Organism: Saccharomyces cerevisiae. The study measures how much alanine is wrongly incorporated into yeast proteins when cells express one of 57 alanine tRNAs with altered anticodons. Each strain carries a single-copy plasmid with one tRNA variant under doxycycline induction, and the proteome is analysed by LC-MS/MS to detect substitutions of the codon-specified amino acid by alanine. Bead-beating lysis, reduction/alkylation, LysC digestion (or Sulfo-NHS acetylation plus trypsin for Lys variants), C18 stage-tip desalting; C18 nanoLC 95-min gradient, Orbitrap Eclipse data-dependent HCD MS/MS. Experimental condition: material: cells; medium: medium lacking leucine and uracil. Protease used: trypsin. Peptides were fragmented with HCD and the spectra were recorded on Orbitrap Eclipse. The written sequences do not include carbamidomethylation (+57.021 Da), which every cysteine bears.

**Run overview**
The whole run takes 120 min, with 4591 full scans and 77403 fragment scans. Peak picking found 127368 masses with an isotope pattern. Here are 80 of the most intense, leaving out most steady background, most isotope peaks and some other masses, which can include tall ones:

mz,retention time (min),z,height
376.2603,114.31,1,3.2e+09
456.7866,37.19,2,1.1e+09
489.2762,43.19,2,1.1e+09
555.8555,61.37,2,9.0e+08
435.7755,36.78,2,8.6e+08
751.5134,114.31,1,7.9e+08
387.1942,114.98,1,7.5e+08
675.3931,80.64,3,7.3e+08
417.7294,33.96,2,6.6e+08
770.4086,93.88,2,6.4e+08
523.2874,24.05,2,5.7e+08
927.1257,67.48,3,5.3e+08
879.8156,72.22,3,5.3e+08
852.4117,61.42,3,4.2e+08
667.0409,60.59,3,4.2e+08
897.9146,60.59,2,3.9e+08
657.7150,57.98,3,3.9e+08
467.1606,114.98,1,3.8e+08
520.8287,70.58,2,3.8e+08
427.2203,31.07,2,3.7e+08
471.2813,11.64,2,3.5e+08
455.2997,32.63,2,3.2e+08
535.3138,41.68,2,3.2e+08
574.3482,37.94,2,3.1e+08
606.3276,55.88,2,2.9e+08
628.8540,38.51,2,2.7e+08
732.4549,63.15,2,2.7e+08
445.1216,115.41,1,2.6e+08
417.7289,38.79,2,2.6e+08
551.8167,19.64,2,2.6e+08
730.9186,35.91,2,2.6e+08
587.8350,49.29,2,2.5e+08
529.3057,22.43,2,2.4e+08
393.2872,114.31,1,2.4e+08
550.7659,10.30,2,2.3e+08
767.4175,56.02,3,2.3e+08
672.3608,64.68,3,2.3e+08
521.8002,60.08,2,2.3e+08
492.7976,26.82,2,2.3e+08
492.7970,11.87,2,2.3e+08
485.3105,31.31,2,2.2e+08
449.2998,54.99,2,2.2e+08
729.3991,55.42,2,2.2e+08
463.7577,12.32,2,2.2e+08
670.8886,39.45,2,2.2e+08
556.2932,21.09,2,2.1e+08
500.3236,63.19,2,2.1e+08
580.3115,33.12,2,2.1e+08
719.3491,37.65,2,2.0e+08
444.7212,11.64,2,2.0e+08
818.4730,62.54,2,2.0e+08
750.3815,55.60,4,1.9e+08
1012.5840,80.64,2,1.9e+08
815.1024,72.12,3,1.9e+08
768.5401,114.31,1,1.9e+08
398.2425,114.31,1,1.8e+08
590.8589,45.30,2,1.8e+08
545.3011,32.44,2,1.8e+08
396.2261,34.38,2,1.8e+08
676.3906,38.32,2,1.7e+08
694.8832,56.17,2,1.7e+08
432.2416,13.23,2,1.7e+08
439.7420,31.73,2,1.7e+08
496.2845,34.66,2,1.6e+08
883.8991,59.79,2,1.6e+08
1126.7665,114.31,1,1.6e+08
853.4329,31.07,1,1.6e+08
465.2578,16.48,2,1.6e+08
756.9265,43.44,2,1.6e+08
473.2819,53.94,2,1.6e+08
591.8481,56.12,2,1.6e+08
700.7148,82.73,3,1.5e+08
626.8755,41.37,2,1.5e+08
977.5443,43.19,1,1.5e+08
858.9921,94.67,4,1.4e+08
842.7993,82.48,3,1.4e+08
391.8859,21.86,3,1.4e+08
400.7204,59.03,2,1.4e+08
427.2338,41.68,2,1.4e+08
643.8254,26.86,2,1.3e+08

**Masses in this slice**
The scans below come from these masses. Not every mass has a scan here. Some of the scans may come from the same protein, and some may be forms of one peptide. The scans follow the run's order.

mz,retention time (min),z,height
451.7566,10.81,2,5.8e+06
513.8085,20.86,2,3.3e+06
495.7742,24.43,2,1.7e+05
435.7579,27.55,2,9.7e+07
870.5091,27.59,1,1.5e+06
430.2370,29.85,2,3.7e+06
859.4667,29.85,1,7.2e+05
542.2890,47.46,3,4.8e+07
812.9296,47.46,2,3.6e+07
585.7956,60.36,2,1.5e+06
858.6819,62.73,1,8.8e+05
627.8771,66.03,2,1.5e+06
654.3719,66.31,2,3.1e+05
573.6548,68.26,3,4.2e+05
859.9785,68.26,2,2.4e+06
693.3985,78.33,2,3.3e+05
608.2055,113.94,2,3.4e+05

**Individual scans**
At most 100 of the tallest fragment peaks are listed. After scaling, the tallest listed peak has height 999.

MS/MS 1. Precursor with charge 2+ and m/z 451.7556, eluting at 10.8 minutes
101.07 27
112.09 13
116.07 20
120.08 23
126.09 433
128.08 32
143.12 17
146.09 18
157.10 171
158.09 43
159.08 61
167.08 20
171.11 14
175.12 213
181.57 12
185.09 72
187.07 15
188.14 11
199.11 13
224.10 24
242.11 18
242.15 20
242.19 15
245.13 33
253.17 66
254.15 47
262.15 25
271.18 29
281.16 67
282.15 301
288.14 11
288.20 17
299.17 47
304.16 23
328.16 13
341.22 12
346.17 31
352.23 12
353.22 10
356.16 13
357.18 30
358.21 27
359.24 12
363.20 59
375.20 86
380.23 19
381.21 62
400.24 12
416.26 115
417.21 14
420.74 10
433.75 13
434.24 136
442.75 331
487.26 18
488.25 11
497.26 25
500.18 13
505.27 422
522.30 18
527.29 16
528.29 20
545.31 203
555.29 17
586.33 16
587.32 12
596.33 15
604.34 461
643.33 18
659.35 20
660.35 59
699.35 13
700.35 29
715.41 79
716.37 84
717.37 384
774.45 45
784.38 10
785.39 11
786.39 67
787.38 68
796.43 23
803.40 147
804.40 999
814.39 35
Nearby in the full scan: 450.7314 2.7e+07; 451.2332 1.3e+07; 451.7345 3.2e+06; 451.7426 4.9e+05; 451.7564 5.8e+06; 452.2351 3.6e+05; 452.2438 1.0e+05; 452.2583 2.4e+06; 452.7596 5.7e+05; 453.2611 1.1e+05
Match: QK[Acetyl]VAATSR (confidence 0.90)
Source protein: Large ribosomal subunit protein eL24A (RPL24A, P04449) (or a close relative)
Fragment assignments:
101.07,a1
112.09,R-NH3 immonium
126.09,K(ac)-NH3 immonium
143.12,K(ac) immonium
158.09,y1-NH3
175.12,y1
242.15,VAA internal
245.13,y2-NH3
262.15,y2
271.18,a2
281.16,b2-H2O
282.15,b2-NH3
299.17,b2
341.22,K[Acetyl]VA internal
346.17,y3-NH3
363.20,y3
380.23,b3-H2O
381.21,b3-NH3
417.21,y4-NH3
434.24,y4
442.75,precursor-H2O^2
487.26,y5-H2O
488.25,y5-NH3
505.27,y5
522.30,b5-H2O
586.33,y6-H2O
587.32,y6-NH3
604.34,y6
774.45,y7

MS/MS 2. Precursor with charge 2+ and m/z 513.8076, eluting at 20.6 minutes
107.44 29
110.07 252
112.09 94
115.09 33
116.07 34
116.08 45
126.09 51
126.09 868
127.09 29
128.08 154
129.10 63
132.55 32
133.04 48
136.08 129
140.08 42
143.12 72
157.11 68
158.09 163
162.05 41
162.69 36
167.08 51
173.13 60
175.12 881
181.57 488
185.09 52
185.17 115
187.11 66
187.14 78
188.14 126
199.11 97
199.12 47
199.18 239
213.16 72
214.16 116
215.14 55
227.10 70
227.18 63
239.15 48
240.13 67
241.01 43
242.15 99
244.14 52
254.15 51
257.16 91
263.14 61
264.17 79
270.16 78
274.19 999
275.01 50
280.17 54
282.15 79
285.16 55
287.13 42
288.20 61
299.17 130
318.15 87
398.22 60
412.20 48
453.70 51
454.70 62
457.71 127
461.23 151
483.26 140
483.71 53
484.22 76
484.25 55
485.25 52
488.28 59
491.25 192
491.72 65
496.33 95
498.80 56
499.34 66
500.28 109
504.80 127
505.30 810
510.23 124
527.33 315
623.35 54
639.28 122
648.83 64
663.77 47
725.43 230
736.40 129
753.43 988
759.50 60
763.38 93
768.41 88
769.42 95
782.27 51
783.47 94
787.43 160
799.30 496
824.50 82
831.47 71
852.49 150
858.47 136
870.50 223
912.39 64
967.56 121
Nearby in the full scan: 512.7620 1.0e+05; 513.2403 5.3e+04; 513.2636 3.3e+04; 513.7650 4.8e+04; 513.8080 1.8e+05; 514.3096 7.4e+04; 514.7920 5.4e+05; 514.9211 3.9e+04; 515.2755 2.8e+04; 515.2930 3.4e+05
Match: RSLK[Acetyl]PEVR (confidence 0.98)
Source protein: Large ribosomal subunit protein eL24A (RPL24A, P04449) (or a close relative)
Fragment assignments:
112.09,R-NH3 immonium
126.09,K(ac)-NH3 immonium
143.12,K(ac) immonium
157.11,y1-H2O
158.09,y1-NH3
175.12,y1
244.14,b2
257.16,y2-NH3
264.17,b4^2
274.19,y2
483.26,y4-NH3
499.34,a4
500.28,y4
504.80,precursor-H2O^2
505.30,precursor-NH3^2
527.33,b4
725.43,a6
736.40,b6-NH3
753.43,b6
783.47,y6
824.50,a7
852.49,b7
870.50,y7

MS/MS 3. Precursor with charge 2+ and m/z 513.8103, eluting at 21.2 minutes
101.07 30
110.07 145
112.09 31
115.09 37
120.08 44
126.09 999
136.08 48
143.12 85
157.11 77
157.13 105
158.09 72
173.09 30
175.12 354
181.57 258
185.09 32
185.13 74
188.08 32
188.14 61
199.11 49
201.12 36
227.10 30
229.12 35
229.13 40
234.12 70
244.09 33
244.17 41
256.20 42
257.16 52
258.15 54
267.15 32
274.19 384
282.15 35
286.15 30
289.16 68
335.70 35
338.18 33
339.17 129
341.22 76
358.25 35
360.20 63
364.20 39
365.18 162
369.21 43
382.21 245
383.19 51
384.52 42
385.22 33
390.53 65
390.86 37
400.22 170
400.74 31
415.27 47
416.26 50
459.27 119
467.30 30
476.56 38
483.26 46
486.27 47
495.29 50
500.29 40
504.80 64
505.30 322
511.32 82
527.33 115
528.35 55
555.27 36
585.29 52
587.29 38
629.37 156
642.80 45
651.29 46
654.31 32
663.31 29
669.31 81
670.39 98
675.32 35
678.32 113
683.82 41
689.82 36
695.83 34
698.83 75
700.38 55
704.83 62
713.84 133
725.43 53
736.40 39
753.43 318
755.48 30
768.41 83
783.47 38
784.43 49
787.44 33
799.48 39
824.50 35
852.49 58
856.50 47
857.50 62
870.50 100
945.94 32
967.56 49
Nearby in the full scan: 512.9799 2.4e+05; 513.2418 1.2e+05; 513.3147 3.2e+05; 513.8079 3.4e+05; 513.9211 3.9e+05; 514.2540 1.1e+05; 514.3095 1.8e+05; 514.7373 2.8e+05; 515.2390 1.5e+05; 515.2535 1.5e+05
The same precursor as scan 2. The peaks in common include scan 2's b4, b6, b7, y1, y2, y4, y6 and y7.
Match: RSLK[Acetyl]PEVR (confidence 0.99)
Source protein: Large ribosomal subunit protein eL24A (RPL24A, P04449) (or a close relative)
Fragment assignments:
112.09,R-NH3 immonium
126.09,K(ac)-NH3 immonium
143.12,K(ac) immonium
157.11,y1-H2O
158.09,y1-NH3
175.12,y1
257.16,y2-NH3
274.19,y2
335.70,y5^2
385.22,y3-H2O
483.26,y4-NH3
500.29,y4
504.80,precursor-H2O^2
505.30,precursor-NH3^2
527.33,b4
670.39,y5
725.43,a6
736.40,b6-NH3
753.43,b6
783.47,y6
824.50,a7
852.49,b7
870.50,y7

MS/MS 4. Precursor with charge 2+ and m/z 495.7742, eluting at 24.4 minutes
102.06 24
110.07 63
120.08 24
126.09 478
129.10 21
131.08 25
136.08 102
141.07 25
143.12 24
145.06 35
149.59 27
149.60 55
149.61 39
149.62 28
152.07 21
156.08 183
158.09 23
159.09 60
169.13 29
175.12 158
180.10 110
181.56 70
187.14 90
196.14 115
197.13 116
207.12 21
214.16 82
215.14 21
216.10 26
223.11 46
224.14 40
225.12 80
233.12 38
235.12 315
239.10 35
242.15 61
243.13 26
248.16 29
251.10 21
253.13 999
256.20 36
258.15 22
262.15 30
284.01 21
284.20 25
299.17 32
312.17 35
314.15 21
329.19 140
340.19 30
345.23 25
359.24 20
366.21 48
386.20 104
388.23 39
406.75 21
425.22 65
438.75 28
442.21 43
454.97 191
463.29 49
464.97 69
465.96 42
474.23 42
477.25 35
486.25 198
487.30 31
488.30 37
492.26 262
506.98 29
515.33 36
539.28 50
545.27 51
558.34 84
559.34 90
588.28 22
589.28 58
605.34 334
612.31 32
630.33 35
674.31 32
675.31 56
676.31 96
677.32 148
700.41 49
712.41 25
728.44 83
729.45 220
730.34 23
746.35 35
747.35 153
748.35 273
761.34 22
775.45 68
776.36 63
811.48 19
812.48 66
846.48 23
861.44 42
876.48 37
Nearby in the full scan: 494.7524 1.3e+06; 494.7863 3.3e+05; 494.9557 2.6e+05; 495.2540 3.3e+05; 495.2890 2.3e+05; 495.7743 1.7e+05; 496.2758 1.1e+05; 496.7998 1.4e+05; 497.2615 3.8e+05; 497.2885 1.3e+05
Match: SGAK[Acetyl]IYPGR (confidence 0.99)
Source protein: Large ribosomal subunit protein eL24A (RPL24A, P04449) (or a close relative)
Fragment assignments:
126.09,K(ac)-NH3 immonium
136.08,Y immonium
143.12,K(ac) immonium
145.06,b2
158.09,y1-NH3
175.12,y1
216.10,b3
312.17,y3-NH3
329.19,y3
386.20,b4
388.23,y6^2
492.26,y4
605.34,y5
775.45,y6
846.48,y7

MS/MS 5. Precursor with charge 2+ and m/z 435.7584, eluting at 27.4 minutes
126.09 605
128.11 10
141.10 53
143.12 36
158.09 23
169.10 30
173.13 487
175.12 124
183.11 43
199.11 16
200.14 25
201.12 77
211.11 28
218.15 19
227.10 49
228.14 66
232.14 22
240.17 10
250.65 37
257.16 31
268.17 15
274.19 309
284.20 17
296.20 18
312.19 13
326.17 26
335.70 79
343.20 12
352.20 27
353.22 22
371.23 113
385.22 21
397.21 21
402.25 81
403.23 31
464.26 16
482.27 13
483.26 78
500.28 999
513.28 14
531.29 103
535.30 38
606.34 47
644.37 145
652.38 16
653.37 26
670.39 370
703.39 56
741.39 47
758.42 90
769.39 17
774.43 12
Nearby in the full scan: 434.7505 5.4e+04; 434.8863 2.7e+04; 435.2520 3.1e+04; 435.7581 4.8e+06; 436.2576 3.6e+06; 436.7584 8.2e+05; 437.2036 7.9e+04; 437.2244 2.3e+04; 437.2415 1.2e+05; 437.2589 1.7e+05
Compared with scan 2, the neutral mass is about 156.10 Da lighter. Recurring here: scan 2's y1, y2 and y4. Shifted by that mass: that scan's b4 to 371.23 (b3 here).
Match: SLK[Acetyl]PEVR (confidence 0.99)
Source protein: Large ribosomal subunit protein eL24A (RPL24A, P04449) (or a close relative)
Fragment assignments:
126.09,K(ac)-NH3 immonium
143.12,K(ac) immonium
158.09,y1-NH3
173.13,a2
175.12,y1
183.11,b2-H2O
199.11,PE-CO internal
201.12,b2
227.10,PE internal
240.17,K[Acetyl]P-CO internal
250.65,y4^2
257.16,y2-NH3
268.17,K[Acetyl]P internal
274.19,y2
284.20,LK[Acetyl] internal
326.17,PEV internal
335.70,y5^2
353.22,b3-H2O
371.23,b3
385.22,y3-H2O
397.21,K[Acetyl]PE internal
403.23,y3
482.27,y4-H2O
483.26,y4-NH3
500.28,y4
652.38,y5-H2O
653.37,y5-NH3
670.39,y5

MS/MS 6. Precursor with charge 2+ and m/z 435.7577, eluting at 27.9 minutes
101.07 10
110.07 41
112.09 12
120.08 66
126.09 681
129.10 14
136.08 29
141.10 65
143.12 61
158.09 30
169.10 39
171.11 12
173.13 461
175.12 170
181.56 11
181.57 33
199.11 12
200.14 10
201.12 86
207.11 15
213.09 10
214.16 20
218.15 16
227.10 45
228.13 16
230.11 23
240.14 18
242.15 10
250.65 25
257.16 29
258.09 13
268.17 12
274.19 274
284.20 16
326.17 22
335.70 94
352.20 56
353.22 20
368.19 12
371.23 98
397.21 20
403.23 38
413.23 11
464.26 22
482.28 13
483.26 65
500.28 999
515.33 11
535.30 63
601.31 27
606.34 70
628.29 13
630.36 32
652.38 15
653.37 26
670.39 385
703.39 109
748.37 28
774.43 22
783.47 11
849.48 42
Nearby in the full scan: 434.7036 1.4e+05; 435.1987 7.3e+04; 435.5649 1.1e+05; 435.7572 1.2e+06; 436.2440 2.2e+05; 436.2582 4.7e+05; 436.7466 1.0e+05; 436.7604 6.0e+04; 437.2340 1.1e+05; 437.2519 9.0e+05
The same precursor as scan 5. The peaks in common include that scan's b3, y1, y2, y3, y4, y4^2, y5 and y5^2.
Match: SLK[Acetyl]PEVR (confidence 0.99)
Source protein: Large ribosomal subunit protein eL24A (RPL24A, P04449) (or a close relative)
Fragment assignments:
112.09,R-NH3 immonium
126.09,K(ac)-NH3 immonium
143.12,K(ac) immonium
158.09,y1-NH3
173.13,a2
175.12,y1
199.11,PE-CO internal
201.12,b2
227.10,PE internal
250.65,y4^2
257.16,y2-NH3
268.17,K[Acetyl]P internal
274.19,y2
284.20,LK[Acetyl] internal
326.17,PEV internal
335.70,y5^2
353.22,b3-H2O
371.23,b3
397.21,K[Acetyl]PE internal
403.23,y3
482.28,y4-H2O
483.26,y4-NH3
500.28,y4
652.38,y5-H2O
653.37,y5-NH3
670.39,y5
783.47,y6

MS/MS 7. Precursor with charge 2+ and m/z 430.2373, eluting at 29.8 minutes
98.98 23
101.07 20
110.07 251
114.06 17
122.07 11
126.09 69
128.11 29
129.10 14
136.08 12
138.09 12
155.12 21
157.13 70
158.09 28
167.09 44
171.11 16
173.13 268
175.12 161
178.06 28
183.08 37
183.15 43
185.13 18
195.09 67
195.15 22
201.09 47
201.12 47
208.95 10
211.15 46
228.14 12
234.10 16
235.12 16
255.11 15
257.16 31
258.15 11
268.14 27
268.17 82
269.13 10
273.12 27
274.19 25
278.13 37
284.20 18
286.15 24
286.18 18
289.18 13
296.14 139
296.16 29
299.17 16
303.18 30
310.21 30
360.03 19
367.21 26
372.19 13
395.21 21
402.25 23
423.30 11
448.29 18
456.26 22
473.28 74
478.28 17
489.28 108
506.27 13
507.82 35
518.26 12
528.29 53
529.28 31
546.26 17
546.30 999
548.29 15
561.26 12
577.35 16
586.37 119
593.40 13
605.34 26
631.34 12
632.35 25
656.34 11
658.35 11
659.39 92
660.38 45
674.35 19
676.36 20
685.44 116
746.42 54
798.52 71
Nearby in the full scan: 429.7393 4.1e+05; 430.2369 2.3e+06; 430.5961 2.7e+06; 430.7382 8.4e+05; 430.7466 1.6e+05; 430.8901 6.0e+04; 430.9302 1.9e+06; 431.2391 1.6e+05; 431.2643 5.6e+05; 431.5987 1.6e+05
Match: [Acetyl]-ASIGSQVR (confidence 0.99)
Source protein: Protein GCN20 (GCN20, P43535)
Fragment assignments:
101.07,Q immonium
114.06,b1
158.09,y1-NH3
171.11,IG internal
173.13,SI-CO internal
175.12,y1
183.08,b2-H2O
201.09,b2
201.12,SI internal
228.14,QV internal
255.11,GSQ-H2O internal
257.16,y2-NH3
258.15,SIG internal
273.12,GSQ internal
274.19,y2
286.18,a3
296.16,b3-H2O
372.19,GSQV internal
402.25,y3
489.28,y4
528.29,y5-H2O
529.28,y5-NH3
546.30,y5
659.39,y6
746.42,y7

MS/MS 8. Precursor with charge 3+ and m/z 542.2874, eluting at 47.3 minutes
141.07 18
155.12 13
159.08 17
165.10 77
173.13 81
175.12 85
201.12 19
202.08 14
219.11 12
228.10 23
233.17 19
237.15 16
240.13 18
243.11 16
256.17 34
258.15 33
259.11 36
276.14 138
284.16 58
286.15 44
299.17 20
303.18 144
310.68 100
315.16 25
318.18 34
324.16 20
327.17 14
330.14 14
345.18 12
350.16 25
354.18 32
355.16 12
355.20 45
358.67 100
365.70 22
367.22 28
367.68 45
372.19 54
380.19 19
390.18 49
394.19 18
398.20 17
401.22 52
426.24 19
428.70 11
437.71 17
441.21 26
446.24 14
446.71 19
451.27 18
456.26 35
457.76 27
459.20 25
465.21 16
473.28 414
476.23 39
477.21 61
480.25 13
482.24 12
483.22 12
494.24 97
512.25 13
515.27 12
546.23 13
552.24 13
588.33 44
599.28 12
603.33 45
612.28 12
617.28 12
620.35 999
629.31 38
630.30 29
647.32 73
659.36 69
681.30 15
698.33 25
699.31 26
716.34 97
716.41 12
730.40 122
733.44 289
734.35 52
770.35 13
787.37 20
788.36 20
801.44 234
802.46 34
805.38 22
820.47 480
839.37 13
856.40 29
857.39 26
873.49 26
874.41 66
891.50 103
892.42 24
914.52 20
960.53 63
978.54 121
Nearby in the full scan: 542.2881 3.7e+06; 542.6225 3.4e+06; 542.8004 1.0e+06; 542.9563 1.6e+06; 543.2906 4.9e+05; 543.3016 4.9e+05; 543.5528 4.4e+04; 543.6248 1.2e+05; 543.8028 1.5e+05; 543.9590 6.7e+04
Match: FQNSK[Acetyl]SASLFK[Acetyl]QR (confidence 0.90)
Source protein: Large ribosomal subunit protein eL24A (RPL24A, P04449) (or a close relative)
Fragment assignments:
141.07,SA-H2O internal
159.08,SA internal
173.13,SL-CO internal
175.12,y1
201.12,SL internal
202.08,NS internal
237.15,y3^2
240.13,SK[Acetyl]-H2O internal
243.11,QN internal
258.15,SK[Acetyl] internal
259.11,b2-NH3
276.14,b2
286.15,y2-NH3
299.17,K[Acetyl]Q internal
303.18,y2
310.68,y4^2
315.16,b5-H2O^2
318.18,FK[Acetyl] internal
324.16,b5^2
327.17,SK[Acetyl]S-H2O internal
330.14,QNS internal
345.18,SK[Acetyl]S internal
354.18,NSK[Acetyl]-H2O internal
358.67,b6-H2O^2
367.22,y5^2
367.68,b6^2
372.19,NSK[Acetyl] internal
390.18,b3
394.19,b7-H2O^2
437.71,b8-H2O^2
446.24,FK[Acetyl]Q internal
446.71,b8^2
456.26,y3-NH3
459.20,b4-H2O
473.28,y3
477.21,b4
603.33,y4-NH3
620.35,y4
629.31,b5-H2O
647.32,b5
716.34,b6-H2O
716.41,y5-NH3
733.44,y5
734.35,b6
787.37,b7-H2O
788.36,b7-NH3
802.46,y6-H2O
805.38,b7
820.47,y6
873.49,y7-H2O
874.41,b8-H2O
891.50,y7
892.42,b8
960.53,y8-H2O
978.54,y8

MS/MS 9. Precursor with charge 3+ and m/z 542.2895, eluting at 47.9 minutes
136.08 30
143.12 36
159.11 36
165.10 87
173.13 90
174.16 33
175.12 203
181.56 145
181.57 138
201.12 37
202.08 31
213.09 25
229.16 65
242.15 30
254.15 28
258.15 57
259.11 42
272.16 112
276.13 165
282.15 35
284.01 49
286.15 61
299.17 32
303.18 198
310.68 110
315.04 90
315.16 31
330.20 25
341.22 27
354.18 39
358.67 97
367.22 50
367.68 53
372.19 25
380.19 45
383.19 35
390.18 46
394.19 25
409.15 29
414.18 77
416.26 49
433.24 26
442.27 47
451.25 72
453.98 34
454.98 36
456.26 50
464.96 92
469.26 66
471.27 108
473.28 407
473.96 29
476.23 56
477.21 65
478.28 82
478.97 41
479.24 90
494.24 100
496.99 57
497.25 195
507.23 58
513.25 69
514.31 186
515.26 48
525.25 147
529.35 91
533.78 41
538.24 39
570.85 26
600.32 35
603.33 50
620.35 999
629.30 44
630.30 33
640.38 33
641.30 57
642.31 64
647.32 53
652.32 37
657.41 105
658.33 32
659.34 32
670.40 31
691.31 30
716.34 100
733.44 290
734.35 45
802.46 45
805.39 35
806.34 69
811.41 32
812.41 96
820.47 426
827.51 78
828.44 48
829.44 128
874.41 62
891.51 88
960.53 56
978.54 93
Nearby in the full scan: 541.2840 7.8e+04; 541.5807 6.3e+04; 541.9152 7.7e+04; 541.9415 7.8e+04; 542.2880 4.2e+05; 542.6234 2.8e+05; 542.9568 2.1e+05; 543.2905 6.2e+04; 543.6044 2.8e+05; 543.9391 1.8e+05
Same precursor as scan 8. Recurring here: that scan's y3, y4, y4^2, y5, y5^2, y6, y7 and y8.
Match: FQNSK[Acetyl]SASLFK[Acetyl]QR (confidence 0.90)
Source protein: Large ribosomal subunit protein eL24A (RPL24A, P04449) (or a close relative)
Fragment assignments:
143.12,K(ac) immonium
173.13,SL-CO internal
175.12,y1
201.12,SL internal
202.08,NS internal
254.15,ASL-H2O internal
258.15,SK[Acetyl] internal
259.11,b2-NH3
272.16,ASL internal
276.13,b2
286.15,y2-NH3
299.17,K[Acetyl]Q internal
303.18,y2
310.68,y4^2
315.16,b5-H2O^2
354.18,NSK[Acetyl]-H2O internal
358.67,b6-H2O^2
367.22,y5^2
367.68,b6^2
372.19,NSK[Acetyl] internal
390.18,b3
394.19,b7-H2O^2
456.26,y3-NH3
473.28,y3
477.21,b4
603.33,y4-NH3
620.35,y4
629.30,b5-H2O
647.32,b5
716.34,b6-H2O
733.44,y5
734.35,b6
802.46,y6-H2O
805.39,b7
820.47,y6
874.41,b8-H2O
891.51,y7
960.53,y8-H2O
978.54,y8

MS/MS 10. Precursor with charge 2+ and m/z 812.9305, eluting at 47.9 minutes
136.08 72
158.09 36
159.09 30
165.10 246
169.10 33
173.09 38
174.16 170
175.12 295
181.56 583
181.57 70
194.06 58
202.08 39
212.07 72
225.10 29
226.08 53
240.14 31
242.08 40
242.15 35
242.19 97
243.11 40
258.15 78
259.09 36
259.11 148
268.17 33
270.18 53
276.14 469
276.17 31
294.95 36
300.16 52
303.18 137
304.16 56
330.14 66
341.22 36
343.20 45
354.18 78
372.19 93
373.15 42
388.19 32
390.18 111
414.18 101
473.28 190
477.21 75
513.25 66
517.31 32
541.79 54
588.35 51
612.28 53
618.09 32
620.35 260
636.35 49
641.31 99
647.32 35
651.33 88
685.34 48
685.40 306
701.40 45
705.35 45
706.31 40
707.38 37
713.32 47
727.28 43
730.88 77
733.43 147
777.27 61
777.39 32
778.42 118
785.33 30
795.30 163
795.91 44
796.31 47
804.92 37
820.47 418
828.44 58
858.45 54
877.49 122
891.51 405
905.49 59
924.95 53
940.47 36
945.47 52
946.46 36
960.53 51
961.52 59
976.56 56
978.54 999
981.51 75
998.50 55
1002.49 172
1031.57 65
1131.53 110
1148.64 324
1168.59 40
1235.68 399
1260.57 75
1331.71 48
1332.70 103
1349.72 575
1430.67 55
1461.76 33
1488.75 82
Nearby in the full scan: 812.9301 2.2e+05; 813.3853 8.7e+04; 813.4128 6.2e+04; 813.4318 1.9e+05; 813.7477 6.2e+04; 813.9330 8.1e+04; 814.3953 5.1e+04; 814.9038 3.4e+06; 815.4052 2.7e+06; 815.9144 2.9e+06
Same neutral mass as scan 9, in a different charge state and at about the same time. Shared peaks include that scan's y1, y2, y3, y4, y5, y6, y7 and y8.
Match: FQNSK[Acetyl]SASLFK[Acetyl]QR (confidence 0.90)
Source protein: Large ribosomal subunit protein eL24A (RPL24A, P04449) (or a close relative)
Fragment assignments:
158.09,y1-NH3
175.12,y1
202.08,NS internal
240.14,SK[Acetyl]-H2O internal
243.11,QN internal
258.15,SK[Acetyl] internal
259.11,b2-NH3
276.14,b2
303.18,y2
330.14,QNS internal
354.18,NSK[Acetyl]-H2O internal
372.19,NSK[Acetyl] internal
373.15,b3-NH3
390.18,b3
473.28,y3
477.21,b4
620.35,y4
647.32,b5
730.88,y12-NH3^2
733.43,y5
820.47,y6
891.51,y7
960.53,y8-H2O
961.52,y8-H2O 13C
978.54,y8
1148.64,y9
1235.68,y10
1331.71,y11-H2O
1332.70,y11-NH3
1349.72,y11

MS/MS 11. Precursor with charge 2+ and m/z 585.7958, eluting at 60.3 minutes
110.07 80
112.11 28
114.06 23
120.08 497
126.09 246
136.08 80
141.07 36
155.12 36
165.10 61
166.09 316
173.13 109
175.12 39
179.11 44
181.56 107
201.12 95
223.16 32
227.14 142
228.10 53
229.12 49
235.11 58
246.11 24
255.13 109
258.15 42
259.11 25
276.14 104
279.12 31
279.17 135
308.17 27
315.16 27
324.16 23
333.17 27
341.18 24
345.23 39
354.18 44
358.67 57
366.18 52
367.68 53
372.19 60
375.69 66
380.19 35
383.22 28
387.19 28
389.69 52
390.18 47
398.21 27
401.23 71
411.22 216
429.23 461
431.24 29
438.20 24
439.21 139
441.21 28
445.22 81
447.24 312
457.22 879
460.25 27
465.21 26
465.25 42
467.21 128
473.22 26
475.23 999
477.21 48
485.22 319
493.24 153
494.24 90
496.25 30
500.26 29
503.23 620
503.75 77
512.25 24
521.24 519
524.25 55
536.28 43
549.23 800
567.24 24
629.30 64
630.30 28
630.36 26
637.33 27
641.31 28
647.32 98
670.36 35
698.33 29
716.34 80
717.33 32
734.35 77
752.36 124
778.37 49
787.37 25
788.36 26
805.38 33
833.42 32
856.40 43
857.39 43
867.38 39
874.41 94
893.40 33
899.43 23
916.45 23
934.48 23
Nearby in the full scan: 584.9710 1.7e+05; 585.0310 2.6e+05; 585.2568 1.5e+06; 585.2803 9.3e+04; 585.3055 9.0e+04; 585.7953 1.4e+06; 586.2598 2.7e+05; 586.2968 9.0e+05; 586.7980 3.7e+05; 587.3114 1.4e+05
Compared with scan 8, this peptide measures about 454.26 Da lighter. Recurring here: scan 8's b2, b3, b4, b5, b5^2, b6, b6^2 and b7. Shifted by that mass: scan 8's y4 to 166.09 (y1 here), y5 to 279.17 (y2 here).
Match: FQNSK[Acetyl]SASLF (confidence 0.99)
Source protein: Large ribosomal subunit protein eL24A (RPL24A, P04449) (or a close relative)
Fragment assignments:
120.08,F immonium
126.09,K(ac)-NH3 immonium
166.09,y1
259.11,b2-NH3
276.14,b2
279.17,y2
315.16,b5-H2O^2
324.16,b5^2
358.67,b6-H2O^2
367.68,b6^2
390.18,b3
477.21,b4
503.75,y9-NH3^2
629.30,b5-H2O
647.32,b5
716.34,b6-H2O
734.35,b6
787.37,b7-H2O
788.36,b7-NH3
805.38,b7
874.41,b8-H2O

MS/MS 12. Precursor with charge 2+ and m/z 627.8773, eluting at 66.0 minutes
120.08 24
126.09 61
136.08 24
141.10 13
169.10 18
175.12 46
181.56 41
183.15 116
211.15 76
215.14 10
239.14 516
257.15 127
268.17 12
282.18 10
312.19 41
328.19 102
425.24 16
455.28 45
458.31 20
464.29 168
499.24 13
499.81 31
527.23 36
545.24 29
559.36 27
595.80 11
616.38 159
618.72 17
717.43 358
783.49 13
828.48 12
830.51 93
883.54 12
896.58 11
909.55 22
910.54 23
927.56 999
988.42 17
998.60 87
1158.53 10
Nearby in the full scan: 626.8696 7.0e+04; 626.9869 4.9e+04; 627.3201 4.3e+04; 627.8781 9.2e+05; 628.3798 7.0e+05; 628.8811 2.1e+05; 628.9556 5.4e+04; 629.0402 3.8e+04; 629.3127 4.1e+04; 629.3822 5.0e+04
Match: [Acetyl]-TIAPITGTIK[Acetyl]R (confidence 0.99)
Source protein: Cytochrome c oxidase subunit 9, mitochondrial (COX9, P07255)
Fragment assignments:
126.09,K(ac)-NH3 immonium
141.10,AP-CO internal
169.10,AP internal
175.12,y1
183.15,PI-CO internal
211.15,PI internal
215.14,IT internal
239.14,b2-H2O
257.15,b2
282.18,IAP internal
312.19,PIT internal
328.19,b3
425.24,b4
455.28,y8-H2O^2
458.31,y3
464.29,y8^2
499.81,y9^2
559.36,y4
616.38,y5
717.43,y6
830.51,y7
909.55,y8-H2O
910.54,y8-NH3
927.56,y8
998.60,y9

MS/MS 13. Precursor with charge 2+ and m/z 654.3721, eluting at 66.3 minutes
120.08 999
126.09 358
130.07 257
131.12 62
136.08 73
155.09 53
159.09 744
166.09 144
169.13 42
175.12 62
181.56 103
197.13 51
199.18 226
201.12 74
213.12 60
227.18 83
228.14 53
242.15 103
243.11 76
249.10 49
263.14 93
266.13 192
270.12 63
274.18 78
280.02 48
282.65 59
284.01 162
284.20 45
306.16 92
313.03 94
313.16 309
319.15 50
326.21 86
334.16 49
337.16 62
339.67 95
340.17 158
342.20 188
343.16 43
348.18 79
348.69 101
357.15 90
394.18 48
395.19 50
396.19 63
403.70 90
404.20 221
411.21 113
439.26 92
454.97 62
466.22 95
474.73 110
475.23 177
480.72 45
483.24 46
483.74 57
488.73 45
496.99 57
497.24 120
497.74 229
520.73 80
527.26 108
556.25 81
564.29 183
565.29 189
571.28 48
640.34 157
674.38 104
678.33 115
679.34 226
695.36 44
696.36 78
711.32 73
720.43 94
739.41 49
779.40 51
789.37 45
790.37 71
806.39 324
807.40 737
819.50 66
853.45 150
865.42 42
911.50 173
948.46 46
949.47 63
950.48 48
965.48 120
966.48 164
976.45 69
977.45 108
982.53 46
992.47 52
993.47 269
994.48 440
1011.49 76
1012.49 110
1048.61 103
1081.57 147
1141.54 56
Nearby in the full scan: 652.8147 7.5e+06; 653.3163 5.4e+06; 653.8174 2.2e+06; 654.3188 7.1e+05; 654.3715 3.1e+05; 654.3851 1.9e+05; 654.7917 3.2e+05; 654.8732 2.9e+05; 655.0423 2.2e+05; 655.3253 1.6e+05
Match: LLDINVLK[Acetyl]SHN (confidence 0.90)
Source protein: Protein GCN20 (GCN20, P43535)
Fragment assignments:
126.09,K(ac)-NH3 immonium
199.18,a2
227.18,b2
270.12,y2
342.20,b3
357.15,y3
527.26,y4
640.34,y5
739.41,y6
853.45,y7
1081.57,y9

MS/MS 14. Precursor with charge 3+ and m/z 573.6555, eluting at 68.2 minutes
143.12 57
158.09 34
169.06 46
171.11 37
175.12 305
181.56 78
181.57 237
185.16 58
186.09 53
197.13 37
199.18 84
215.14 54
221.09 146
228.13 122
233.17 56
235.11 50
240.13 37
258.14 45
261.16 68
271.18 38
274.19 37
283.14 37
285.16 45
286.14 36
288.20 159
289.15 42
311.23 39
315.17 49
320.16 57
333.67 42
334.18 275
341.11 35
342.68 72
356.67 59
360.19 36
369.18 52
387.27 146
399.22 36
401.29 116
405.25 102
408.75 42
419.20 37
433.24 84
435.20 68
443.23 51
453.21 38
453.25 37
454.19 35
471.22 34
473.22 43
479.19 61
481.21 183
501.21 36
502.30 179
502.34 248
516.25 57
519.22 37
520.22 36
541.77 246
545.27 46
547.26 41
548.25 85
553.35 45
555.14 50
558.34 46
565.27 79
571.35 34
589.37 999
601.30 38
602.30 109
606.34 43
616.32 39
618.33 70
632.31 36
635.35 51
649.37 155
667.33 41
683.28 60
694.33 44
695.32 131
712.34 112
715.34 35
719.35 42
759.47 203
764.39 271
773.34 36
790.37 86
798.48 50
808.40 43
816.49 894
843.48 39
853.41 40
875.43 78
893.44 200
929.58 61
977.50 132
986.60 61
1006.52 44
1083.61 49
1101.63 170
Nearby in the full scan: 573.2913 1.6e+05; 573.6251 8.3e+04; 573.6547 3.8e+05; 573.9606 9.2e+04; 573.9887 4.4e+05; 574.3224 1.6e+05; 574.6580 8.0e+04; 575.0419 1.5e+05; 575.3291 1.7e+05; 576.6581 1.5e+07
Match: YGLVGQN[Deamidated]GIGK[Acetyl]STLLR (confidence 0.90)
Source protein: Protein GCN20 (GCN20, P43535)
Fragment assignments:
143.12,K(ac) immonium
158.09,y1-NH3
171.11,GL internal
175.12,y1
186.09,GQ internal
197.13,TL-H2O internal
215.14,TL internal
221.09,b2
228.13,GK[Acetyl] internal
240.13,K[Acetyl]S-H2O internal
258.14,K[Acetyl]S internal
271.18,y2-NH3
285.16,VGQ internal
286.14,N[Deamidated]GI internal
288.20,y2
315.17,GK[Acetyl]S internal
334.18,b3
401.29,y3
405.25,a4
408.75,y7^2
433.24,b4
502.34,y4
571.35,y5-H2O
589.37,y5
601.30,b6-NH3
606.34,y11-H2O^2
618.33,b6
635.35,y12-NH3^2
715.34,b7-H2O
759.47,y6
773.34,b8-NH3
790.37,b8
798.48,y7-H2O
816.49,y7
929.58,y8
986.60,y9
1083.61,y10-H2O
1101.63,y10

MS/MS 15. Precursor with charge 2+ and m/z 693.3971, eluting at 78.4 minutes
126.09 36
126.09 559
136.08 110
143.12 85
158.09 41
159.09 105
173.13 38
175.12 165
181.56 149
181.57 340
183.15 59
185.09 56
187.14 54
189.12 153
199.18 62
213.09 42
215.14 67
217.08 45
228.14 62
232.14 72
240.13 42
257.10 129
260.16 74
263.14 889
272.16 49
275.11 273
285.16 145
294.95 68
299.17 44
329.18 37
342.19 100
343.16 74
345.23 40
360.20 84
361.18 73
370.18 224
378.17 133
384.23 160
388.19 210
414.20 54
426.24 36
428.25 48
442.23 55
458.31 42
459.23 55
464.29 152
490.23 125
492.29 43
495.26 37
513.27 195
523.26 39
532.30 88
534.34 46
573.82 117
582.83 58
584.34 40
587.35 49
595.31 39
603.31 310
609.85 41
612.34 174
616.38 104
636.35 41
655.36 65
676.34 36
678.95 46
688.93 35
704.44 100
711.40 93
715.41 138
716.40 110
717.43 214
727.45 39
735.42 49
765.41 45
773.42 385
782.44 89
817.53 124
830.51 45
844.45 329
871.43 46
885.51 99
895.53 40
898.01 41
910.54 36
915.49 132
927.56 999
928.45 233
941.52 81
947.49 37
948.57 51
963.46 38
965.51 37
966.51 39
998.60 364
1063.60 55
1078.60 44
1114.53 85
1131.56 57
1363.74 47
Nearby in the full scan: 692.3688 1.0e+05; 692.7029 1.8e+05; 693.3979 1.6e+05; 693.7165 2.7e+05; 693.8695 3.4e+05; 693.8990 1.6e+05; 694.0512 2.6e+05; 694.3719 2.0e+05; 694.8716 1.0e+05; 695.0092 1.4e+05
Relative to scan 12, this peptide measures about 131.04 Da heavier. The peaks in common include scan 12's y1, y3, y5, y6, y7, y8, y8^2 and y9. Moved by the same mass: that scan's b2 to 388.19 (b3 here), b3 to 459.23 (b4 here).
Match: [Acetyl]-MTIAPITGTIK[Acetyl]R (confidence 0.99)
Source protein: Cytochrome c oxidase subunit 9, mitochondrial (COX9, P07255)
Fragment assignments:
126.09,K(ac)-NH3 immonium
143.12,K(ac) immonium
158.09,y1-NH3
175.12,y1
257.10,b2-H2O
272.16,ITG internal
275.11,b2
345.23,y2
360.20,a3
370.18,b3-H2O
388.19,b3
458.31,y3
459.23,b4
464.29,y8^2
616.38,y5
717.43,y6
830.51,y7
910.54,y8-NH3
927.56,y8
998.60,y9

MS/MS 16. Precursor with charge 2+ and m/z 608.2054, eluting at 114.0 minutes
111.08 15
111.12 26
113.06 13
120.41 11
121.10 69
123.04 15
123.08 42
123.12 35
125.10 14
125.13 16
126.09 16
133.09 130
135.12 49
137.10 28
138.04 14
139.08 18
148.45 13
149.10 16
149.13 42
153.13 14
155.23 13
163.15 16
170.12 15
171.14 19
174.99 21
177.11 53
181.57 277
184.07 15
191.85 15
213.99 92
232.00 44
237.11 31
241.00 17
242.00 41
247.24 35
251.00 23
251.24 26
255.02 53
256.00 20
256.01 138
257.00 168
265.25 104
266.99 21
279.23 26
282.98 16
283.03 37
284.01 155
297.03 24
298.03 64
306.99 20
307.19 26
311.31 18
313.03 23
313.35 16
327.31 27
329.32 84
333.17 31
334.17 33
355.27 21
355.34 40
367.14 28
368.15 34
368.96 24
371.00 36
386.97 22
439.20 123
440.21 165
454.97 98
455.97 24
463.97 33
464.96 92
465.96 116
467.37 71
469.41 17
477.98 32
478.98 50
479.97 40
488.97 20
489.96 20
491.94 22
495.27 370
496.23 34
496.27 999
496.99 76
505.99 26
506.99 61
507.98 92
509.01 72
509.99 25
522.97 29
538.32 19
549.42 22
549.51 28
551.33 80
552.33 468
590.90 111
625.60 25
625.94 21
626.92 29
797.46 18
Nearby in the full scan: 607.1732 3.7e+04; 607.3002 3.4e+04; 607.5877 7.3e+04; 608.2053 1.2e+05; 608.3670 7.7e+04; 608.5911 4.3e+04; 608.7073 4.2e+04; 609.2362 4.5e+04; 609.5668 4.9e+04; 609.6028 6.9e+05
Match: unidentified

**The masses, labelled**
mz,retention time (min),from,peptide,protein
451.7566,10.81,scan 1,QK[Acetyl]VAATSR,RPL24A (or a close relative)
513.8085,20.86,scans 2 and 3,RSLK[Acetyl]PEVR,RPL24A (or a close relative)
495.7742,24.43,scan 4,SGAK[Acetyl]IYPGR,RPL24A (or a close relative)
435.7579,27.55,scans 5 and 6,SLK[Acetyl]PEVR,RPL24A (or a close relative)
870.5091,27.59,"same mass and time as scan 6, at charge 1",SLK[Acetyl]PEVR,RPL24A (or a close relative)
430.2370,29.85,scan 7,[Acetyl]-ASIGSQVR,GCN20
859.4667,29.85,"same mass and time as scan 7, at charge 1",[Acetyl]-ASIGSQVR,GCN20
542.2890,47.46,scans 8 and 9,FQNSK[Acetyl]SASLFK[Acetyl]QR,RPL24A (or a close relative)
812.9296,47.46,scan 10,FQNSK[Acetyl]SASLFK[Acetyl]QR,RPL24A (or a close relative)
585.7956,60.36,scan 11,FQNSK[Acetyl]SASLF,RPL24A (or a close relative)
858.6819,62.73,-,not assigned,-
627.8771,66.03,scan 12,[Acetyl]-TIAPITGTIK[Acetyl]R,COX9
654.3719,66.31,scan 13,LLDINVLK[Acetyl]SHN,GCN20
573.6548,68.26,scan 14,YGLVGQN[Deamidated]GIGK[Acetyl]STLLR,GCN20
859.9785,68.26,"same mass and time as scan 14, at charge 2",YGLVGQN[Deamidated]GIGK[Acetyl]STLLR,GCN20
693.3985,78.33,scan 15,[Acetyl]-MTIAPITGTIK[Acetyl]R,COX9
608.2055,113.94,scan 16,not assigned,-

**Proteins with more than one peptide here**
- Scans 1, 2, 3, 4, 5, 6, 8, 9, 10 and 11: 6 peptides of Large ribosomal subunit protein eL24A (RPL24A, P04449). These scans cover residues 9-17, 31-43, 94-101 and 148-155 of its 155 residues. Each could also come from a close relative.
- Scans 7, 13 and 14: 3 peptides of Protein GCN20 (GCN20, P43535). These scans cover residues 2-9, 98-108 and 228-243 of its 752 residues.
- Scans 12 and 15: 2 peptides of Cytochrome c oxidase subunit 9, mitochondrial (COX9, P07255). These scans cover residues 1-12 of its 59 residues.